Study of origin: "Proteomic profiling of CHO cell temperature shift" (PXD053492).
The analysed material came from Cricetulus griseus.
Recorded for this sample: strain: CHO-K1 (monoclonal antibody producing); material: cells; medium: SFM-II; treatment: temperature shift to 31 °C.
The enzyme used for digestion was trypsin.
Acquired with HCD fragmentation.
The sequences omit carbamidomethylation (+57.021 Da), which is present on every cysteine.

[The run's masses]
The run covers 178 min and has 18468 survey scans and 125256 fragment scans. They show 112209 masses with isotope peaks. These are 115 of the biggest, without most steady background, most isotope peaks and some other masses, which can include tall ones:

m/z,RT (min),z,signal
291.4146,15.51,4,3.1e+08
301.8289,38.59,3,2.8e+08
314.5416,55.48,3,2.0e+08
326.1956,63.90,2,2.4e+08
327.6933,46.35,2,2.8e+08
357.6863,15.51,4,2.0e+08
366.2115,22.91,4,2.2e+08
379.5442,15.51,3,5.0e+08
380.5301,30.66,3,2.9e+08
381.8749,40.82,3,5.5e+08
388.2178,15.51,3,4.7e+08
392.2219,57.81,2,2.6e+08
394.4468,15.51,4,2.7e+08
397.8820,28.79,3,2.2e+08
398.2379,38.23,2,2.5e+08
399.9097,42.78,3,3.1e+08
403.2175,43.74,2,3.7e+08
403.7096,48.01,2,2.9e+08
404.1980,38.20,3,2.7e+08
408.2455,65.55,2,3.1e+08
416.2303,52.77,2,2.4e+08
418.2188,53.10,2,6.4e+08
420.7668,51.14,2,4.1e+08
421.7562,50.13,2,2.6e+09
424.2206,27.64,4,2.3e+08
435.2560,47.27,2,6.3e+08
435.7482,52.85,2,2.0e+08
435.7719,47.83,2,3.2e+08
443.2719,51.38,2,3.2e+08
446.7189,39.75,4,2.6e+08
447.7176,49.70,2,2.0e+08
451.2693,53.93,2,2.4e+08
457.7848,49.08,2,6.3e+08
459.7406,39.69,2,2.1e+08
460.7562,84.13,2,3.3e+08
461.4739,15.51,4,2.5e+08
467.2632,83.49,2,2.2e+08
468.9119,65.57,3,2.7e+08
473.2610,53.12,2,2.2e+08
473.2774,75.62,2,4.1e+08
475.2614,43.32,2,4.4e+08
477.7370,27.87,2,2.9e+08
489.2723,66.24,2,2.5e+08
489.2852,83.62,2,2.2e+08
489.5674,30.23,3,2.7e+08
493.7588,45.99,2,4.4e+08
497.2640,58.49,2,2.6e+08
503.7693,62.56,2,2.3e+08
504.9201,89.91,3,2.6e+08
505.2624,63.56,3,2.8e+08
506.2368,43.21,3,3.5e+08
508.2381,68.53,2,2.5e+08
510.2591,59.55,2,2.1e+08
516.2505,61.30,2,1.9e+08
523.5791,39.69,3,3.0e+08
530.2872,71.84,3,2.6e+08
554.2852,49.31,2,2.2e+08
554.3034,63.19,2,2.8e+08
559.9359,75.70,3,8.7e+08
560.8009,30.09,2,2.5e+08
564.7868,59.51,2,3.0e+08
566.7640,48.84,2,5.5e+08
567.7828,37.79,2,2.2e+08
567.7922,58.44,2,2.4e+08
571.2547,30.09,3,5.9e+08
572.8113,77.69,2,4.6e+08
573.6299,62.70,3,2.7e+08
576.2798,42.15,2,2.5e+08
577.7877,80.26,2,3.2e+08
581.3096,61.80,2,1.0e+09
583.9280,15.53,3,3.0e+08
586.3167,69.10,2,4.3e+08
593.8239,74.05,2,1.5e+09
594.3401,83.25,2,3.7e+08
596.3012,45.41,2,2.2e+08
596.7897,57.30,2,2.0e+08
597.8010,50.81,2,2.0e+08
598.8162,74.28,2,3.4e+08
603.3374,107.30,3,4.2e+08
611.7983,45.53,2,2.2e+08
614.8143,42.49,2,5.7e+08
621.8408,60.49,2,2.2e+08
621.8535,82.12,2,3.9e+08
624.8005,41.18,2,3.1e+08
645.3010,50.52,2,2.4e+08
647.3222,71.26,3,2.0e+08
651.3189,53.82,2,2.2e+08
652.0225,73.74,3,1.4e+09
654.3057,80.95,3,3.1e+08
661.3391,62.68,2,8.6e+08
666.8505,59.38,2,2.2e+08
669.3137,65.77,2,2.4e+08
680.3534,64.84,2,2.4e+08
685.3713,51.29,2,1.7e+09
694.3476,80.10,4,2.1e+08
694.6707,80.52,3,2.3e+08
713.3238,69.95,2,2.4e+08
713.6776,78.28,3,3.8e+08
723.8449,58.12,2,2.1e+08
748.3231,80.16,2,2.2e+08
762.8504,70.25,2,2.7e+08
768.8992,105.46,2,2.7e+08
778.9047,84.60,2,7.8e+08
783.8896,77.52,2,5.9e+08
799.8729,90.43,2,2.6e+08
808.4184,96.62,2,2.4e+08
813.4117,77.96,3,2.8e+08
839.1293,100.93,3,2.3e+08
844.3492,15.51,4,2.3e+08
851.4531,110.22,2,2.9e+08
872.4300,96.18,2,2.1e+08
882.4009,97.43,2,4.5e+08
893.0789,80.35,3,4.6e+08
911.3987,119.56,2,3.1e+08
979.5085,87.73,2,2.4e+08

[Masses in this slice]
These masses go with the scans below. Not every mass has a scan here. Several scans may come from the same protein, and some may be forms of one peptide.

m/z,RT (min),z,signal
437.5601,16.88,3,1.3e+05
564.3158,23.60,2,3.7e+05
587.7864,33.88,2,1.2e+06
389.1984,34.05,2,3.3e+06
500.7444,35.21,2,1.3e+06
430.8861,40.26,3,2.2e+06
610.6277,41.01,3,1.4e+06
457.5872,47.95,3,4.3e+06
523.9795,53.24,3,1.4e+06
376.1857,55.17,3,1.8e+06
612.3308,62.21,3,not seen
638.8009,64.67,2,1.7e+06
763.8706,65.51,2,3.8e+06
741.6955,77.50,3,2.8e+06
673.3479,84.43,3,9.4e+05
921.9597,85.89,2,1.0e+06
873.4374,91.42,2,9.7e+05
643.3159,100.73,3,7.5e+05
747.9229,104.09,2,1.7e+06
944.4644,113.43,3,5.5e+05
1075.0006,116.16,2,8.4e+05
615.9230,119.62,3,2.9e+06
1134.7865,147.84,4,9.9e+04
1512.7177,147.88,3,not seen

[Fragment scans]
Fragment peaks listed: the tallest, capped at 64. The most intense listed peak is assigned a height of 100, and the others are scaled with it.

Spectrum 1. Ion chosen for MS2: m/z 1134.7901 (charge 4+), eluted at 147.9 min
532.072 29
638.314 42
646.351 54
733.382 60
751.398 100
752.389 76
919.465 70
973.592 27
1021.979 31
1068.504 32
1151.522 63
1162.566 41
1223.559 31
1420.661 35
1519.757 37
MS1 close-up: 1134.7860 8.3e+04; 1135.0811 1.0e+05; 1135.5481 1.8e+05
What each peak is: 646.351 (y6), 733.382 (y7 +S), 919.465 (y8 +W), 1162.566 (y10 +GW), 1420.661 (y12 +EE), 638.314 (b5), 751.398 (b6 +I)
Peptide call: VLFDYIPQNEDELELTVGDIIDINEEVEEGWWSGTLNNK [60%]
Source protein: SH3 domain-containing kinase-binding protein 1 (Cd2ap, A0A8C2QK57), if the peptide is right

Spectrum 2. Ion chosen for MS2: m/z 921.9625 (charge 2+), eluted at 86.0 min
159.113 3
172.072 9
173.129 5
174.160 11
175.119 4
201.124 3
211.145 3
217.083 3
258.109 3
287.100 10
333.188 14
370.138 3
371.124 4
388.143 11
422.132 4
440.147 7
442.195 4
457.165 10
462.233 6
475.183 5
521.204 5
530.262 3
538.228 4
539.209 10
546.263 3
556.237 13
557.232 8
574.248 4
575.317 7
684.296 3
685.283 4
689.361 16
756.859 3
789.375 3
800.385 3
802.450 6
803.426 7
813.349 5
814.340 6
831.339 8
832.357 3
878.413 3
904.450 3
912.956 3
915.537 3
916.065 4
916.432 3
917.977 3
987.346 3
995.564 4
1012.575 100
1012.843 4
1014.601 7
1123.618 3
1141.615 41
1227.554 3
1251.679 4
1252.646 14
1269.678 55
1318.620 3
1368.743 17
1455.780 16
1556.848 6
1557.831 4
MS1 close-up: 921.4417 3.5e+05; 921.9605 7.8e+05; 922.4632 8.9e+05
What each peak is: 175.119 (y1 +R), 333.188 (y3 +GT), 462.233 (y4 +E), 575.317 (y5 +L), 689.361 (y6 +N), 802.450 (y7 +L), 915.537 (y8 +L), 1012.575 (y9 +P), 1141.615 (y10 +E), 1269.678 (y11 +Q), 1368.743 (y12 +V), 1455.780 (y13 +S), 1556.848 (y14 +T), 172.072 (b2 +NG), 287.100 (b3 +D), 388.143 (b4 +T), 475.183 (b5 +S), 574.248 (b6 +V), 831.339 (b8 +QE), 995.564 (y9-NH3), 1123.618 (y10-H2O), 1251.679 (y11-H2O), 1252.646 (y11-NH3), 370.138 (b4-H2O), 371.124 (b4-NH3), 457.165 (b5-H2O), 556.237 (b6-H2O), 684.296 (b7-H2O), 685.283 (b7-NH3), 813.349 (b8-H2O), 912.956 (precursor-H2O++), 211.145 (PL internal), 217.083 (DT internal), 258.109 (QE internal)
Peptide call: NGDTSVQEPLLNLEGTR [99%]
Source protein: 28S ribosomal protein S34, mitochondrial (Mrps34, G3HBN7)

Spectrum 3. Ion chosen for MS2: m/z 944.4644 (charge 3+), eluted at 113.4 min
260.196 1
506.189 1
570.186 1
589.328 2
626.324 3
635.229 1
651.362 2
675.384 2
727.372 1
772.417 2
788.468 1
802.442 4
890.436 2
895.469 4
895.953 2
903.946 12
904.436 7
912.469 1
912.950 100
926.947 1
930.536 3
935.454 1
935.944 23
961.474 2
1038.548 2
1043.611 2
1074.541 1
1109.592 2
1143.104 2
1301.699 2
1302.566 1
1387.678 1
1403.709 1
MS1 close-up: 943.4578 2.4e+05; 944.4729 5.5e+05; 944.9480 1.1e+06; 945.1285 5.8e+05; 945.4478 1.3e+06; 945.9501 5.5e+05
What each peak is: 626.324 (y5), 727.372 (y6 +T), 890.436 (y7 +Y), 961.474 (y8 +A), 895.469 (y15++), 1302.566 (b13)
Peptide call: HGIGLSTSSDSEMITQLLAYTPPQER [90%]
Source protein: Amidophosphoribosyltransferase (Ppat, A0A061IN58)

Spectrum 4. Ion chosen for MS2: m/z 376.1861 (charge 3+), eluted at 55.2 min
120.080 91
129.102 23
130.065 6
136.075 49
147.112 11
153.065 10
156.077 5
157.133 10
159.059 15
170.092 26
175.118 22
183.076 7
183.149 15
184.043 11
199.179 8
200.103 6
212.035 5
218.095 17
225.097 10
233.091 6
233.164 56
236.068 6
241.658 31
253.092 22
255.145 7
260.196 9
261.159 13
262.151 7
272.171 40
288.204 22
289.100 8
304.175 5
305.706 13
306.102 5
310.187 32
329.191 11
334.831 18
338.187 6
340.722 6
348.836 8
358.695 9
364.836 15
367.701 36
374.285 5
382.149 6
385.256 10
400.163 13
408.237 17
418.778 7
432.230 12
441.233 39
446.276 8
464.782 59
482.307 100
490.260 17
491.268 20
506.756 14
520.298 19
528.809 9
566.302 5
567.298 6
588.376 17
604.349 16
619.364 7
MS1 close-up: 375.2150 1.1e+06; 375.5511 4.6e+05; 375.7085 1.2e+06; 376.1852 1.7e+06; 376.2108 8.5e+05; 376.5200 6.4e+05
What each peak is: 175.118 (y1 +R), 272.171 (y2 +P), 385.256 (y3 +I), 482.307 (y4 +P), 241.658 (y4++), 619.364 (y5 +H), 310.187 (y5++), 367.701 (y6++ +D), 441.233 (y7++ +F), 506.756 (y8++ +M), 255.145 (y2-NH3), 358.695 (y6-H2O++), 432.230 (y7-H2O++), 218.095 (a2), 225.097 (DH-CO internal), 253.092 (DH internal), 400.163 (FDH internal), 120.080 (F immonium)
Peptide call: NMFDHPIPR [99%]
Source protein: Ubiquitin recognition factor in ER-associated degradation protein 1 (Ufd1, A0A8C2M8J3)

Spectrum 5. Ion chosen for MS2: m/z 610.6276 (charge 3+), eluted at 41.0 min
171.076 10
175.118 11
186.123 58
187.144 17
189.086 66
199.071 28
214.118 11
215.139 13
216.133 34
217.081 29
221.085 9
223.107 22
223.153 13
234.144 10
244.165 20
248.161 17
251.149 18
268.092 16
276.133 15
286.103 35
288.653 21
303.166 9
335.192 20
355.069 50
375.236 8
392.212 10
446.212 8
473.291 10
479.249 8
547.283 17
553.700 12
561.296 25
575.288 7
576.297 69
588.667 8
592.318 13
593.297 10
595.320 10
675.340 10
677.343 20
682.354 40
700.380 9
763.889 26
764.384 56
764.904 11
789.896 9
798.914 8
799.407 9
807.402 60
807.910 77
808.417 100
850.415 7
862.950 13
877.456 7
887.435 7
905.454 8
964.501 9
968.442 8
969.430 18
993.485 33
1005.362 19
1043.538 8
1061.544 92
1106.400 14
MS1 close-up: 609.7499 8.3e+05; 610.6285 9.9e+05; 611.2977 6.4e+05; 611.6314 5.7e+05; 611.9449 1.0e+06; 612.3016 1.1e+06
What each peak is: 234.144 (y2 +SK), 392.212 (y4 +SA), 479.249 (y5 +S), 576.297 (y6 +P), 288.653 (y6++), 677.343 (y7 +T), 764.384 (y8 +S), 877.456 (y9 +L), 964.501 (y10 +S), 1061.544 (y11 +P), 595.320 (y12++ +K), 682.354 (y14++ +SS), 763.889 (y15++ +Y), 807.402 (y16++ +S), 217.081 (b2 +DT), 216.133 (y2-H2O), 1043.538 (y11-H2O), 199.071 (b2-H2O), 286.103 (b3-H2O), 189.086 (a2), 303.166 (SSK internal), 807.910 (y16++ isotope), 808.417 (y16++ 2nd isotope)
Peptide call: DTSYSSKPSLSTPSSASK [99%]
Source protein: SH3 domain-containing kinase-binding protein 1 (Cd2ap, A0A8C2QK57)

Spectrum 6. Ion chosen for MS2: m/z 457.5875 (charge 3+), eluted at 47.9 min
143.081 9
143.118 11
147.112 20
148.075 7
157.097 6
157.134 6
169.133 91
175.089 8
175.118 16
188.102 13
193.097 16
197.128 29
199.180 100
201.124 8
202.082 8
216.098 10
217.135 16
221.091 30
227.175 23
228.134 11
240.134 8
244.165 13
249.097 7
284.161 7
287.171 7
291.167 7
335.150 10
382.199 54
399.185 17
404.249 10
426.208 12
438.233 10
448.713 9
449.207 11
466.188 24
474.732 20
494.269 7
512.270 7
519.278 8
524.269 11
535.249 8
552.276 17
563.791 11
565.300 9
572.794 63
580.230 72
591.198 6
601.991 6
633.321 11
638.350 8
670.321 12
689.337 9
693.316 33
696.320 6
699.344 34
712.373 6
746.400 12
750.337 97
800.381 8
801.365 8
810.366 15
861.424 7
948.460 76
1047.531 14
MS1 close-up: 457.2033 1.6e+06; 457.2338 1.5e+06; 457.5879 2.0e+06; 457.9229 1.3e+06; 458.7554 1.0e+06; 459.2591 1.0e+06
What each peak is: 147.112 (y1 +K), 404.249 (y3 +KE), 519.278 (y4 +D), 633.321 (y5 +N), 746.400 (y6 +I), 861.424 (y7 +D), 948.460 (y8 +S), 474.732 (y8++), 1047.531 (y9 +V), 524.269 (y9++), 572.794 (y10++ +P), 382.199 (y10+++), 227.175 (b2 +LI), 563.791 (y10-H2O++), 199.180 (a2), 284.161 (PVS internal), 399.185 (PVSD internal), 512.270 (PVSDI internal)
Peptide call: LIPVSDINDKEK [99%]
Source protein: Amidophosphoribosyltransferase (Ppat, A0A061IN58)
Another precursor seems to contribute: YGLNMCR (2+, m/z 457.20): 175.118 (y1), 221.091 (b2), 335.150 (y2), 466.188 (y3), 580.230 (y4), 693.316 (y5), 750.337 (y6)

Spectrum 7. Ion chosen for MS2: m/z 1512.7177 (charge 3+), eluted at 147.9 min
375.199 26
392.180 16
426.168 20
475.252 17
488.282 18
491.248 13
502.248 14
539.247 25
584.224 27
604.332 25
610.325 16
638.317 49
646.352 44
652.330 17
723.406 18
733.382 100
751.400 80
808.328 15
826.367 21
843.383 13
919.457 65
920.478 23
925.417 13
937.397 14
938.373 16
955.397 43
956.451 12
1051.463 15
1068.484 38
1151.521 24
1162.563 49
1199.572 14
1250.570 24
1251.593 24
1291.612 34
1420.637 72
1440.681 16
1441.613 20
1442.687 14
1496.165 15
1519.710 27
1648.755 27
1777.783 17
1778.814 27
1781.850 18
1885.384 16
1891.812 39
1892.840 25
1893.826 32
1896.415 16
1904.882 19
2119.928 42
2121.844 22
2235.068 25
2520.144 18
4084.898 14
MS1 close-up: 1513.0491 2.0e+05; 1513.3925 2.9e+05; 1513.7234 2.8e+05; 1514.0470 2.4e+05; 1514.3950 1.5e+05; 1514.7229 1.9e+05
What each peak is: 375.199 (y3 +NNK), 488.282 (y4 +L), 646.352 (y6 +GT), 733.382 (y7 +S), 919.457 (y8 +W), 1162.563 (y10 +GW), 1291.612 (y11 +E), 1420.637 (y12 +E), 1519.710 (y13 +V), 1648.755 (y14 +E), 1777.783 (y15 +E), 1891.812 (y16 +N), 2119.928 (y18 +DI), 475.252 (b4), 638.317 (b5 +Y), 751.400 (b6 +I), 1051.463 (y18-H2O++), 1250.570 (y22-H2O++), 610.325 (a5), 723.406 (a6), 392.180 (DYI internal), 539.247 (LFDY internal)
Peptide call: VLFDYIPQNEDELELTVGDIIDINEEVEEGWWSGTLNNK [90%]
Source protein: SH3 domain-containing kinase-binding protein 1 (Cd2ap, A0A8C2QK57)

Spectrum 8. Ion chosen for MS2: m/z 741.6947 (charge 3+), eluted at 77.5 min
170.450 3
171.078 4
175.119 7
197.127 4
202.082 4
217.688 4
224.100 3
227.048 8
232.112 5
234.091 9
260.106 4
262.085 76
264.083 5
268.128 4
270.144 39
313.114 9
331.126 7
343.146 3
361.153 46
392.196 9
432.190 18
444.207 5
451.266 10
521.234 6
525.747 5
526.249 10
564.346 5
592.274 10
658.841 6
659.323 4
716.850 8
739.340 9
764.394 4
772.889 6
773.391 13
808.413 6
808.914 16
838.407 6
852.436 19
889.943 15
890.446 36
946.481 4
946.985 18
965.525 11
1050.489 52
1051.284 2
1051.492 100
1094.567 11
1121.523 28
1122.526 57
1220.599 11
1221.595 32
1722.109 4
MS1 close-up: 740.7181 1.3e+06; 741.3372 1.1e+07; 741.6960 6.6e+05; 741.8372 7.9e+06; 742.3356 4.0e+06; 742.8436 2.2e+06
What each peak is: no assignments
Peptide call: not identified

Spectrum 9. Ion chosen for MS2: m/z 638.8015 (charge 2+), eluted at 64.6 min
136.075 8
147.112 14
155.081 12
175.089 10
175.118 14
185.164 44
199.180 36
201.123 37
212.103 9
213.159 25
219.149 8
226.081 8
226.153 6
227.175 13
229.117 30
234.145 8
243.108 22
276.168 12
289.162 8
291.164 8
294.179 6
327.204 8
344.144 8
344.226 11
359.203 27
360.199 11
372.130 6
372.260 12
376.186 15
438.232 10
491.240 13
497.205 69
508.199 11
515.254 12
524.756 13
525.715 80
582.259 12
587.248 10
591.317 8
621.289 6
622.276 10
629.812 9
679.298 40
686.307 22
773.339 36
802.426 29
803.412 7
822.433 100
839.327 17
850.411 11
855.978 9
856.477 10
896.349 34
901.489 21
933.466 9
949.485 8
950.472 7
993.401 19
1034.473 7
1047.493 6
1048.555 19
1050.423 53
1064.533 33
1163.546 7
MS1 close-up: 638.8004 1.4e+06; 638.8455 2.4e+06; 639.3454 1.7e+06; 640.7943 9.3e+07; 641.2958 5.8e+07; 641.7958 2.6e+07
What each peak is: 175.118 (y1 +R), 289.162 (y3 +GG), 360.199 (y4 +A), 491.240 (y5 +M), 622.276 (y6 +M), 679.298 (y7 +G), 839.327 (y8 +C), 896.349 (y9 +G), 993.401 (y10 +P), 497.205 (y10++), 1050.423 (y11 +G), 525.715 (y11++), 582.259 (y12++ +L), 227.175 (b2 +LL), 199.180 (a2), 212.103 (GPG internal), 372.130 (GPGC internal)
Peptide call: LLGPGCGMMAGGR [99%]
Source protein: Elongator complex protein 4 (Elp4, G3GZA7)
Another precursor seems to contribute: IVNQPSSLFGSK (2+, m/z 638.85): 147.112 (y1), 213.159 (b2), 234.145 (y2), 291.164 (y3), 327.204 (b3), 438.232 (y4), 822.433 (y8), 1064.533 (y10)

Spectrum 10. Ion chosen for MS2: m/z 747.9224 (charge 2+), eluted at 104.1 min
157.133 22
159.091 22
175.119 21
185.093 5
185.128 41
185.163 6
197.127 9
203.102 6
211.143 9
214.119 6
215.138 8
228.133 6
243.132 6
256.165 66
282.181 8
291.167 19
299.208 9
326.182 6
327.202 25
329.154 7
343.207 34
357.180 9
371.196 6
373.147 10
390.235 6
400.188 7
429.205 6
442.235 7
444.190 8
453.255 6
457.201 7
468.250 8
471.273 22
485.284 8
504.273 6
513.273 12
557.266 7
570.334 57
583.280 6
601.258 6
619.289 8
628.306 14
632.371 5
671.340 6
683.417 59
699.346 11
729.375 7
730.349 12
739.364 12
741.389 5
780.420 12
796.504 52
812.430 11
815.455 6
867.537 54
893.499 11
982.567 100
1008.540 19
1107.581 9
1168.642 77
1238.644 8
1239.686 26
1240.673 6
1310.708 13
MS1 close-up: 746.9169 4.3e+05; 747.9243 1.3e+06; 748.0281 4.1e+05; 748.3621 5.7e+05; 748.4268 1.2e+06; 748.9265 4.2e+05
What each peak is: 175.119 (y1 +R), 343.207 (y3 +PA), 471.273 (y4 +Q), 570.334 (y5 +V), 683.417 (y6 +I), 796.504 (y7 +L), 867.537 (y8 +A), 982.567 (y9 +D), 1168.642 (y10 +W), 1239.686 (y11 +A), 1310.708 (y12 +A), 185.128 (b2 +LA), 256.165 (b3 +A), 327.202 (b4 +A), 513.273 (b5 +W), 628.306 (b6 +D), 699.346 (b7 +A), 812.430 (b8 +L), 326.182 (y3-NH3), 453.255 (y4-H2O), 390.235 (y7-NH3++), 157.133 (a2), 299.208 (a4), 485.284 (a5), 214.119 (AAA internal), 228.133 (VQ internal), 373.147 (AWD internal), 444.190 (AAWD internal), 159.091 (W immonium)
Peptide call: LAAAWDALIVQPAR [99%]
Source protein: ADP-dependent glucokinase (Adpgk, G3HEJ5)

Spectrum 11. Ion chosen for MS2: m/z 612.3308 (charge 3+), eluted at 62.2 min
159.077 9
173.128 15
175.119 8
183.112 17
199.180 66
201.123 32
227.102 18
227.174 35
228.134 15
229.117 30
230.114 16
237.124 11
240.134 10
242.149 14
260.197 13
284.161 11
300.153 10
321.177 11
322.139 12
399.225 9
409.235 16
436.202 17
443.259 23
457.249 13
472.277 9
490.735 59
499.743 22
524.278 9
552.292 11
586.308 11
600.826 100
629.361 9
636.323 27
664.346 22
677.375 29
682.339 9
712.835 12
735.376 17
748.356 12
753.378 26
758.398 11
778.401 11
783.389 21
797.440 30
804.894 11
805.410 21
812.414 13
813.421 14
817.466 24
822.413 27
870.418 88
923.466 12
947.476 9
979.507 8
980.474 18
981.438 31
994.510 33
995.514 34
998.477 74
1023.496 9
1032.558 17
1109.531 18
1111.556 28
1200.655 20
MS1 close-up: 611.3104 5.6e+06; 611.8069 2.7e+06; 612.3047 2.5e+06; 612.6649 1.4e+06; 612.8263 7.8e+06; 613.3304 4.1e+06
What each peak is: 443.259 (y4), 677.375 (y6 +PH), 1032.558 (y10), 552.292 (y11++ +A), 1200.655 (y12 +P), 600.826 (y12++), 201.123 (b2 +IS), 183.112 (b2-H2O), 284.161 (b3-H2O), 173.128 (a2)
Peptide call: ISTYGLPAGGIQPHPQAK [90%]
Source protein: SH3 domain-containing kinase-binding protein 1 (Cd2ap, A0A8C2QK57)
Another precursor seems to contribute: IDATSASMLASR (2+, m/z 611.81): 175.119 (y1), 229.117 (b2), 300.153 (b3), 664.346 (y6), 735.376 (y7), 822.413 (y8), 923.466 (y9), 1109.531 (y11)

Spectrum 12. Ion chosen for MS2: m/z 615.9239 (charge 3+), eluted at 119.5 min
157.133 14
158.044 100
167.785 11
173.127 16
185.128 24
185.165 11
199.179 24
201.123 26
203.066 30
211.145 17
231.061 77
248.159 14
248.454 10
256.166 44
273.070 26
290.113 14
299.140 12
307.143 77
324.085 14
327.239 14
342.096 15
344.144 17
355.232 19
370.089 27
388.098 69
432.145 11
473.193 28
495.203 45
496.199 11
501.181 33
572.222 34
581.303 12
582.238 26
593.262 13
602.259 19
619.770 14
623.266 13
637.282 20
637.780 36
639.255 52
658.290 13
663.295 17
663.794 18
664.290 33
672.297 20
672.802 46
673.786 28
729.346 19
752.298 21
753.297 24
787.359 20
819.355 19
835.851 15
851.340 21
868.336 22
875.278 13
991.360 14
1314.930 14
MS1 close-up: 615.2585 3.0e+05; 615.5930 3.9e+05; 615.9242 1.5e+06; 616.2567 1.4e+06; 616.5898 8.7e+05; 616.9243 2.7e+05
What each peak is: no assignments
Peptide call: no peptide assigned

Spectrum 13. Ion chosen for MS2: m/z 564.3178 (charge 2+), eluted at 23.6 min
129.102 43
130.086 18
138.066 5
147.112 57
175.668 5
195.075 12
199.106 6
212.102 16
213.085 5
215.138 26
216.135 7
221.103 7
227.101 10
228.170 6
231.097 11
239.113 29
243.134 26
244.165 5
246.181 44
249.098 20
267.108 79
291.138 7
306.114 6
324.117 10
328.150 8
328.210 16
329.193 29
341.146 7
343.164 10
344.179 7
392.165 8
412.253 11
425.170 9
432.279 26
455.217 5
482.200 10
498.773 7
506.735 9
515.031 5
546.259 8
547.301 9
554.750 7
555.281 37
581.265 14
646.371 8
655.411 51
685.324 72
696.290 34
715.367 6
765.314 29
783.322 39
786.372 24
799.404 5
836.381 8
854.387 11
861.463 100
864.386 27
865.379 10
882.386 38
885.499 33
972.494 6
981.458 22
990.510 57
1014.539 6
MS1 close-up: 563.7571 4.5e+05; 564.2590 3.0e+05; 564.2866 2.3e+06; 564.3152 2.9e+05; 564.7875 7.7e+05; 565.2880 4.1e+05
What each peak is: 147.112 (y1 +K), 244.165 (y2 +P), 655.411 (y6), 328.210 (y6++), 885.499 (y8 +TE), 1014.539 (y9 +E), 243.134 (b2 +IE), 344.179 (b3 +T), 129.102 (y1-H2O), 130.086 (y1-NH3), 498.773 (y9-H2O++), 455.217 (b4-H2O), 215.138 (a2), 328.150 (TEP internal), 412.253 (PVSK internal)
Peptide call: IETEPVSKPK [99%]
Source protein: SH3 domain-containing kinase-binding protein 1 (Cd2ap, A0A8C2QK57)
Another precursor seems to contribute: HESQVDSVVK (2+, m/z 564.29): 246.181 (y2), 267.108 (b2), 432.279 (y4), 482.200 (b4), 581.265 (b5), 646.371 (y6), 696.290 (b6), 783.322 (b7), 861.463 (y8), 882.386 (b8), 981.458 (b9), 990.510 (y9)

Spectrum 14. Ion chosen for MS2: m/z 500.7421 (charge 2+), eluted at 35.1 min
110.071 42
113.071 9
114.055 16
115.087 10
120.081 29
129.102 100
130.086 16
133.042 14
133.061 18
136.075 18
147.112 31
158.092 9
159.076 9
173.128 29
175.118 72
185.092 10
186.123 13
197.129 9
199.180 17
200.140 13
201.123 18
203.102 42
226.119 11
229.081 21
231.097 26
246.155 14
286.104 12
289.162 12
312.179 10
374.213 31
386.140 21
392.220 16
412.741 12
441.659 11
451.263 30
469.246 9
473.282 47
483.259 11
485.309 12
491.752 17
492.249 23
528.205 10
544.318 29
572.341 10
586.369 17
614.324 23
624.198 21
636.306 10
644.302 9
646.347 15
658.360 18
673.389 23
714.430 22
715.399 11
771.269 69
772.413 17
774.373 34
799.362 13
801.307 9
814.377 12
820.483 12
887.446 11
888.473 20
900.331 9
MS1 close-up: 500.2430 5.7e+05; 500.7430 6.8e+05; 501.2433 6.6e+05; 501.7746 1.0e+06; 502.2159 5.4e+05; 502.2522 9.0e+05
What each peak is: 175.118 (y1 +R), 246.155 (y2 +A), 374.213 (y3 +Q), 473.282 (y4 +V), 544.318 (y5 +A), 658.360 (y6 +N), 772.413 (y8 +GG), 114.055 (b1 +(ac)-A), 229.081 (b2 +D), 286.104 (b3 +G), 528.205 (b6 +GNA), 158.092 (y1-NH3)
Peptide call: (ac)-ADGGNAVQAR [99%]
Source protein: D-aminoacyl-tRNA deacylase 2 (Dtd2, G3IJD6)
Another precursor seems to contribute: LSQTSPAGLK (2+, m/z 501.28): 147.112 (y1), 201.123 (b2), 485.309 (y5), 572.341 (y6), 673.389 (y7), 888.473 (y9)

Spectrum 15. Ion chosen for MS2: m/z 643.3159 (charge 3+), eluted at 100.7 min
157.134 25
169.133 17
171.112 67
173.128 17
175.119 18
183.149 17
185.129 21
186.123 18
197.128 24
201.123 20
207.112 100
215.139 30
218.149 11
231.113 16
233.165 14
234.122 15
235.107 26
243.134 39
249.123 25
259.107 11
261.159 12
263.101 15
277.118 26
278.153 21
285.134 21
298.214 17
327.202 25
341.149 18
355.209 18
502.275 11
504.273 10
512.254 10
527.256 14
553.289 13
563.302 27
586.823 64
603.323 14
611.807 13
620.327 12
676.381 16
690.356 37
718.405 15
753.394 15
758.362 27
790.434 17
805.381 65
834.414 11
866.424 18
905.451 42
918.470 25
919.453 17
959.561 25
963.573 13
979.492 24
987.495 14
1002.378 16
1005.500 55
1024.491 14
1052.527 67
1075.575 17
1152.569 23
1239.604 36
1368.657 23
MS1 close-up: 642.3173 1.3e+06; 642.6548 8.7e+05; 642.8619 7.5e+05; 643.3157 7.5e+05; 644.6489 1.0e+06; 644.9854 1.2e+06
What each peak is: 218.149 (y2 +AK), 355.209 (y3 +H), 502.275 (y4 +F), 603.323 (y5 +T), 690.356 (y6 +S), 805.381 (y7 +D), 918.470 (y8 +L), 1005.500 (y9 +S), 1152.569 (y10 +F), 1239.604 (y11 +S), 1368.657 (y12 +E), 758.362 (y13++ +F), 171.112 (b2 +VA), 201.123 (y2-NH3), 987.495 (y9-H2O), 905.451 (b8-H2O)
Peptide call: VAIEFESFSLDSTFHAK [99%]
Source protein: Caspase-3 (CASP 3, C4PFX6)

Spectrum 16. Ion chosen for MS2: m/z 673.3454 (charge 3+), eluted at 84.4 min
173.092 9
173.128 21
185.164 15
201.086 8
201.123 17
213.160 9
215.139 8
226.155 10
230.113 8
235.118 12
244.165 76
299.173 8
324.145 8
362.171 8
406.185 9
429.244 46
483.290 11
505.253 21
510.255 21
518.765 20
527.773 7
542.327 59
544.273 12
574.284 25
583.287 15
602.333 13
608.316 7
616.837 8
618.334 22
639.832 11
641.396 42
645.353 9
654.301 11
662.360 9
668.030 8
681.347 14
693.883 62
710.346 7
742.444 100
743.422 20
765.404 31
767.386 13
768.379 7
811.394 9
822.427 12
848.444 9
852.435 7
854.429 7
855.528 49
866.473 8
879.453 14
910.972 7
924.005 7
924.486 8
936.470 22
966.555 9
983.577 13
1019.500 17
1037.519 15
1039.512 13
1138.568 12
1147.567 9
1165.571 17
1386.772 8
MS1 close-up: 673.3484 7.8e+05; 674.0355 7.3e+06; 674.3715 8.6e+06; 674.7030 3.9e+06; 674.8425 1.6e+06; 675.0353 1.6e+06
What each peak is: 244.165 (y2 +PK), 710.346 (y6), 811.394 (y7 +T), 924.486 (y8 +L), 1039.512 (y9 +D), 1138.568 (y10 +V), 324.145 (b2 +HW), 654.301 (b6), 767.386 (b7 +L), 852.435 (b15++), 936.470 (b17++ +AP), 226.155 (y2-H2O)
Peptide call: HWGSSVLLVDLTHEEAPK [99%]
Source protein: Large ribosomal subunit protein uL4m (Mrpl4, G3H6D5)

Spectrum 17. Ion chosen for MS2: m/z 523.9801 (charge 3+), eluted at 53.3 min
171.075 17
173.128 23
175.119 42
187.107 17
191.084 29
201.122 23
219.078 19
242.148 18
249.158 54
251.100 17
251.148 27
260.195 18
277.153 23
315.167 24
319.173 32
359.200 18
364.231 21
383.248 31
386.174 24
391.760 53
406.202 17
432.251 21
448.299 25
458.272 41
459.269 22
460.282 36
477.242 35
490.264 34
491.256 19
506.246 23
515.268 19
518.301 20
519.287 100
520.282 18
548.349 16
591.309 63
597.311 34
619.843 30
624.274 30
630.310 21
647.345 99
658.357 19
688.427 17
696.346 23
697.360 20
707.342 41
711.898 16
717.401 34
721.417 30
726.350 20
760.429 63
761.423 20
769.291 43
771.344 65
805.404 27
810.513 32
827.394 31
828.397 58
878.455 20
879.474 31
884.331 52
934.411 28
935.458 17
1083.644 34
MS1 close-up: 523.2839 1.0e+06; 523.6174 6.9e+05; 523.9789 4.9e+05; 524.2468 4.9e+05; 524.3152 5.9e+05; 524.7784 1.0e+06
What each peak is: 175.119 (y1 +R), 319.173 (y3 +GS), 432.251 (y4 +L), 519.287 (y5 +S), 647.345 (y6 +Q), 760.429 (y7 +L), 1083.644 (y10 +PLI), 721.417 (y13++ +TEK), 810.513 (b7), 630.310 (y6-NH3), 315.167 (y6-H2O++), 518.301 (precursor-NH3+++)
Peptide call: KTEKPLILQSLGSR [99%]
Source protein: SH3 domain-containing kinase-binding protein 1 (Cd2ap, A0A8C2QK57)
Another precursor seems to contribute: LHILASGADVTSANAK (3+, m/z 523.28): 251.148 (b2), 364.231 (b3), 490.264 (y5), 591.309 (y6), 805.404 (y8)

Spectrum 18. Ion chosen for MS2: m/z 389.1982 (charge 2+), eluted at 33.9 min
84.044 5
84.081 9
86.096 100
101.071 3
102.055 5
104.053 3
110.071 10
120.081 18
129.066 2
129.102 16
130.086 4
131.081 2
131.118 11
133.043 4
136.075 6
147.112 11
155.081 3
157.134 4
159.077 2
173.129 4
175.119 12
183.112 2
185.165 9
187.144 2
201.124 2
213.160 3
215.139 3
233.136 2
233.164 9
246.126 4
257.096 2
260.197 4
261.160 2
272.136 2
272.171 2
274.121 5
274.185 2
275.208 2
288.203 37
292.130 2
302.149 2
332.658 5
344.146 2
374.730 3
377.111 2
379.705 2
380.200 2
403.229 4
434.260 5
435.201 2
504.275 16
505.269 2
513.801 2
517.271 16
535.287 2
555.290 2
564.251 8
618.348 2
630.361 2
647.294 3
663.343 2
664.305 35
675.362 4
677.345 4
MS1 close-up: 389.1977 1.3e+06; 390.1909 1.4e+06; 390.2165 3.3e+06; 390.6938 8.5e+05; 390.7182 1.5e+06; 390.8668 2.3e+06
What each peak is: 147.112 (y1 +K), 261.160 (y2 +N), 403.229 (y4 +AA), 504.275 (y5 +T), 274.121 (b2 +SW), 129.102 (y1-H2O), 130.086 (y1-NH3), 246.126 (a2), 84.081 (K-NH3 immonium)
Peptide call: SWTAANK [65%]
Source protein: Patr class I histocompatibility antigen (H671_1g3999, A0A061IMJ8), if the peptide is right

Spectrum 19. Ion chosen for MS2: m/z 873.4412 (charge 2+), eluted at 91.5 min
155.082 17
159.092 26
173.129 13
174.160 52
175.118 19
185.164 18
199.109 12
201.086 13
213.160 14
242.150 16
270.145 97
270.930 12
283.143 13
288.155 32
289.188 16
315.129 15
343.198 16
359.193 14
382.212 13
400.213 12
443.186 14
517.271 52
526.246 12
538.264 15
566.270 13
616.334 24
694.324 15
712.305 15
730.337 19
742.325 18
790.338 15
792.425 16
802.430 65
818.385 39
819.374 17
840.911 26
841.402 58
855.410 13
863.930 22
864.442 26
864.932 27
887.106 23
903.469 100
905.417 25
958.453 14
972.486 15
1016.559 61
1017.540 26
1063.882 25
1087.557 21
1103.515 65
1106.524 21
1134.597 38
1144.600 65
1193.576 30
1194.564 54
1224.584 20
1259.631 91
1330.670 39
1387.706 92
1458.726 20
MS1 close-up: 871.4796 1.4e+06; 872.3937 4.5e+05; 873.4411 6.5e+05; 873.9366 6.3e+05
What each peak is: 289.188 (y3 +AAK), 517.271 (y5 +NN), 616.334 (y6 +V), 802.430 (y7 +W), 903.469 (y8 +T), 1016.559 (y9 +L), 1144.600 (y11 +GA), 1259.631 (y12 +D), 1330.670 (y13 +A), 1387.706 (y14 +G), 1458.726 (y15 +A), 288.155 (b3 +SSL), 359.193 (b4 +A), 730.337 (b9), 270.145 (b3-H2O), 864.442 (precursor-H2O++), 864.932 (precursor-NH3++), 242.150 (LAG internal), 315.129 (AGAD internal), 343.198 (GALT internal), 159.092 (W immonium)
Peptide call: SSLAGADGALTWVNNAAK [99%]
Source protein: DNA topoisomerase 2 (Top2b, A0A098KXG8)

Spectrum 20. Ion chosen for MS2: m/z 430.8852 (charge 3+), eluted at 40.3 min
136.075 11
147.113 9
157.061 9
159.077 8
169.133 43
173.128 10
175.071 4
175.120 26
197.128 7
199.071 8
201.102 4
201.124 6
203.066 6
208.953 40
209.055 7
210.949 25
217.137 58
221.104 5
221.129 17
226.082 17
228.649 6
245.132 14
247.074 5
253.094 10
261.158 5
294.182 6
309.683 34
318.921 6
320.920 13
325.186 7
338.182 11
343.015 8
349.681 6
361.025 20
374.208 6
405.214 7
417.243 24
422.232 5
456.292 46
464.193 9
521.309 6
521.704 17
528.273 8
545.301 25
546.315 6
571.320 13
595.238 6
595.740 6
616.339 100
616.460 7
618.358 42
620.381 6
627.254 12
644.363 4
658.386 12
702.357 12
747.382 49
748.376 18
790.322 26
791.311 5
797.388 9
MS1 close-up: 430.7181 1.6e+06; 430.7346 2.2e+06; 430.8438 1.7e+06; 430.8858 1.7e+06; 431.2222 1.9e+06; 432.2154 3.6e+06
What each peak is: 147.113 (y1 +K), 294.182 (y2 +F), 221.129 (y3++ +F), 528.273 (y4 +S), 338.182 (y5++ +F), 261.158 (b2 +FL)
Peptide call: FLEPEFSFFK [55%]
Source protein: Forkhead box protein K2-like protein (H671_xg20210, A0A061HVN8), if the peptide is right

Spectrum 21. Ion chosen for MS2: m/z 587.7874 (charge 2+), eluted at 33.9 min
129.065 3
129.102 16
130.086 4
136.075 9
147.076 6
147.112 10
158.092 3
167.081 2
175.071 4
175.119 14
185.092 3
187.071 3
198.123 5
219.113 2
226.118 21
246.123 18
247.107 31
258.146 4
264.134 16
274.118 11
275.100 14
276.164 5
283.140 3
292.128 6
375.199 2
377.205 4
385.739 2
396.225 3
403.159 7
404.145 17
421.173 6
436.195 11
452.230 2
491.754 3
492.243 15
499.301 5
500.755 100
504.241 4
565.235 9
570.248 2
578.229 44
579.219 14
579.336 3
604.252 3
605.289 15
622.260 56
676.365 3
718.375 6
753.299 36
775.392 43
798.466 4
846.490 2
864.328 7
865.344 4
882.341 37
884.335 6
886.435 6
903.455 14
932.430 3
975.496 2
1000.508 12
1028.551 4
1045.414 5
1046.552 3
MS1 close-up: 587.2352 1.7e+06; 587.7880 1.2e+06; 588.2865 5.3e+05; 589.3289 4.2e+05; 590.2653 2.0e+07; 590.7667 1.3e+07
What each peak is: 175.119 (y1 +R), 375.199 (y3 +AE), 504.241 (y4 +E), 605.289 (y5 +T), 718.375 (y6 +L), 775.392 (y7 +G), 903.455 (y8 +Q), 452.230 (y8++), 1000.508 (y9 +P), 500.755 (y9++), 175.071 (b2 +SS), 158.092 (y1-NH3), 491.754 (y9-H2O++), 492.243 (y9-NH3++), 147.076 (a2), 283.140 (PQG internal), 396.225 (PQGL internal)
Peptide call: SSPQGLTEAER [99%]
Source protein: Nuclear factor NF-kappa-B p100 subunit (Nfkb2, A0A9J7JKN4)
Another precursor seems to contribute: QYEMGECTR (2+, m/z 587.23): 276.164 (y2), 292.128 (b2), 421.173 (b3), 436.195 (y3), 565.235 (y4), 622.260 (y5), 753.299 (y6), 882.341 (y7), 1045.414 (y8)

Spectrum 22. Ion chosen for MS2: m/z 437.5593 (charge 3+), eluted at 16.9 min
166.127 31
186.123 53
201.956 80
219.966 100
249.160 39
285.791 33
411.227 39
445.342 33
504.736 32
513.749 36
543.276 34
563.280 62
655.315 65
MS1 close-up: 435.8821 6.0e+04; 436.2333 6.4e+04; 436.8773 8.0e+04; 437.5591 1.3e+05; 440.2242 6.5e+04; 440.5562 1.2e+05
What each peak is: 655.315 (y5), 513.749 (y8++ +EEI), 563.280 (y9++ +V), 186.123 (b2 +GK), 543.276 (b5 +VEE), 504.736 (y8-H2O++)
Peptide call: GKVEEIEQHNK [90%]
Source protein: Calcium-binding and coiled-coil domain-containing protein 2 (Calcoco2, G3HJN1)

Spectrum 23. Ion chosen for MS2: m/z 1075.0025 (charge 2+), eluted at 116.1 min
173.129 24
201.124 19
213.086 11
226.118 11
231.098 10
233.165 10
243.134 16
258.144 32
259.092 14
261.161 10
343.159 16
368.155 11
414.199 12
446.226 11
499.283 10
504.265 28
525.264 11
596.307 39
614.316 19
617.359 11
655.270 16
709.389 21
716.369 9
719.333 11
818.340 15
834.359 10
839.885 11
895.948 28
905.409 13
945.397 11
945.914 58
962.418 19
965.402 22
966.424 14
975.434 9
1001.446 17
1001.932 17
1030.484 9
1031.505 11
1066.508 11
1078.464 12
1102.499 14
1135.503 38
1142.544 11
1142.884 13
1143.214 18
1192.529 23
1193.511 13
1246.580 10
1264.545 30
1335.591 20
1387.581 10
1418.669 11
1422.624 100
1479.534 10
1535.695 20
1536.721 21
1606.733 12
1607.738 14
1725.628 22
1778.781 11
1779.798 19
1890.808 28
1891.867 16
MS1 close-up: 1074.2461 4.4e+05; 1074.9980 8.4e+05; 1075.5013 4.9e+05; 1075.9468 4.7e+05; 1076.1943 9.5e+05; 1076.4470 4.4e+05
What each peak is: 231.098 (y2 +PD), 368.155 (y3 +H), 655.270 (y6 +SEA), 818.340 (y7 +Y), 965.402 (y8 +F), 1078.464 (y9 +L), 1135.503 (y10 +G), 1264.545 (y11 +E), 1335.591 (y12 +A), 1422.624 (y13 +S), 1535.695 (y14 +I), 1606.733 (y15 +A), 1778.781 (y17 +GD), 1891.867 (y18 +L), 201.124 (b2 +TV), 258.144 (b3 +G), 614.316 (b7), 213.086 (y2-H2O), 525.264 (b6-H2O), 596.307 (b7-H2O), 709.389 (b8-H2O), 173.129 (a2), 1066.508 (precursor-NH3++), 233.165 (LF-CO internal), 261.161 (LF internal), 343.159 (GLGD internal), 1607.738 (y15 isotope), 1779.798 (y17 isotope)
Peptide call: TVGLGDAISAEGLFYSEAHPD [99%]
Source protein: ADP-dependent glucokinase (Adpgk, G3HEJ5)

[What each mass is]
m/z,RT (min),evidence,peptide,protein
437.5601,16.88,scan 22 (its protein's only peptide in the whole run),GKVEEIEQHNK,Calcoco2 (rests on one peptide)
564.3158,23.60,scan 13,IETEPVSKPK,Cd2ap
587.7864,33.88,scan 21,SSPQGLTEAER,Nfkb2
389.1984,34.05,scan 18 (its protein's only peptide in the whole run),SWTAANK (uncertain),"Patr class I histocompatibility antigen (A0A061IMJ8), if the peptide is right (rests on one peptide)"
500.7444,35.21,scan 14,(ac)-ADGGNAVQAR,Dtd2
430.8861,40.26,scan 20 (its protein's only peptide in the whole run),FLEPEFSFFK (uncertain),"Forkhead box protein K2-like protein (A0A061HVN8), if the peptide is right (rests on one peptide)"
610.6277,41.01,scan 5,DTSYSSKPSLSTPSSASK,Cd2ap
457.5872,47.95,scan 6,LIPVSDINDKEK,Ppat
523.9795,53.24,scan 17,KTEKPLILQSLGSR,Cd2ap
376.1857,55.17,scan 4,NMFDHPIPR,Ufd1
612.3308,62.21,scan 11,ISTYGLPAGGIQPHPQAK,Cd2ap
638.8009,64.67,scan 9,LLGPGCGMMAGGR,Elp4
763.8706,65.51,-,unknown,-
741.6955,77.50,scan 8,unknown,-
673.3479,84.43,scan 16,HWGSSVLLVDLTHEEAPK,Mrpl4
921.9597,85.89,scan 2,NGDTSVQEPLLNLEGTR,Mrps34
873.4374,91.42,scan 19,SSLAGADGALTWVNNAAK,Top2b
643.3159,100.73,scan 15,VAIEFESFSLDSTFHAK,CASP 3
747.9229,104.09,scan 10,LAAAWDALIVQPAR,Adpgk
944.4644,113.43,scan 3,HGIGLSTSSDSEMITQLLAYTPPQER,Ppat
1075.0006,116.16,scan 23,TVGLGDAISAEGLFYSEAHPD,Adpgk
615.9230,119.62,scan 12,unknown,-
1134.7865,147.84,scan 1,VLFDYIPQNEDELELTVGDIIDINEEVEEGWWSGTLNNK (uncertain),"Cd2ap, if the peptide is right"
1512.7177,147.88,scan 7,VLFDYIPQNEDELELTVGDIIDINEEVEEGWWSGTLNNK,Cd2ap

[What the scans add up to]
- Scans 3 and 6: 2 peptides of Amidophosphoribosyltransferase (Ppat, A0A061IN58). These scans cover residues 138-163 and 211-222 of its 517 residues.
- Scans 5, 7, 11, 13 and 17: 5 peptides of SH3 domain-containing kinase-binding protein 1 (Cd2ap, A0A8C2QK57). These scans cover residues 85-102, 115-153, 240-253, 437-446 and 538-555 of its 637 residues. Scan 1 may belong here too.
- Scans 10 and 23: 2 peptides of ADP-dependent glucokinase (Adpgk, G3HEJ5). These scans cover residues 57-70 and 476-496 of its 496 residues.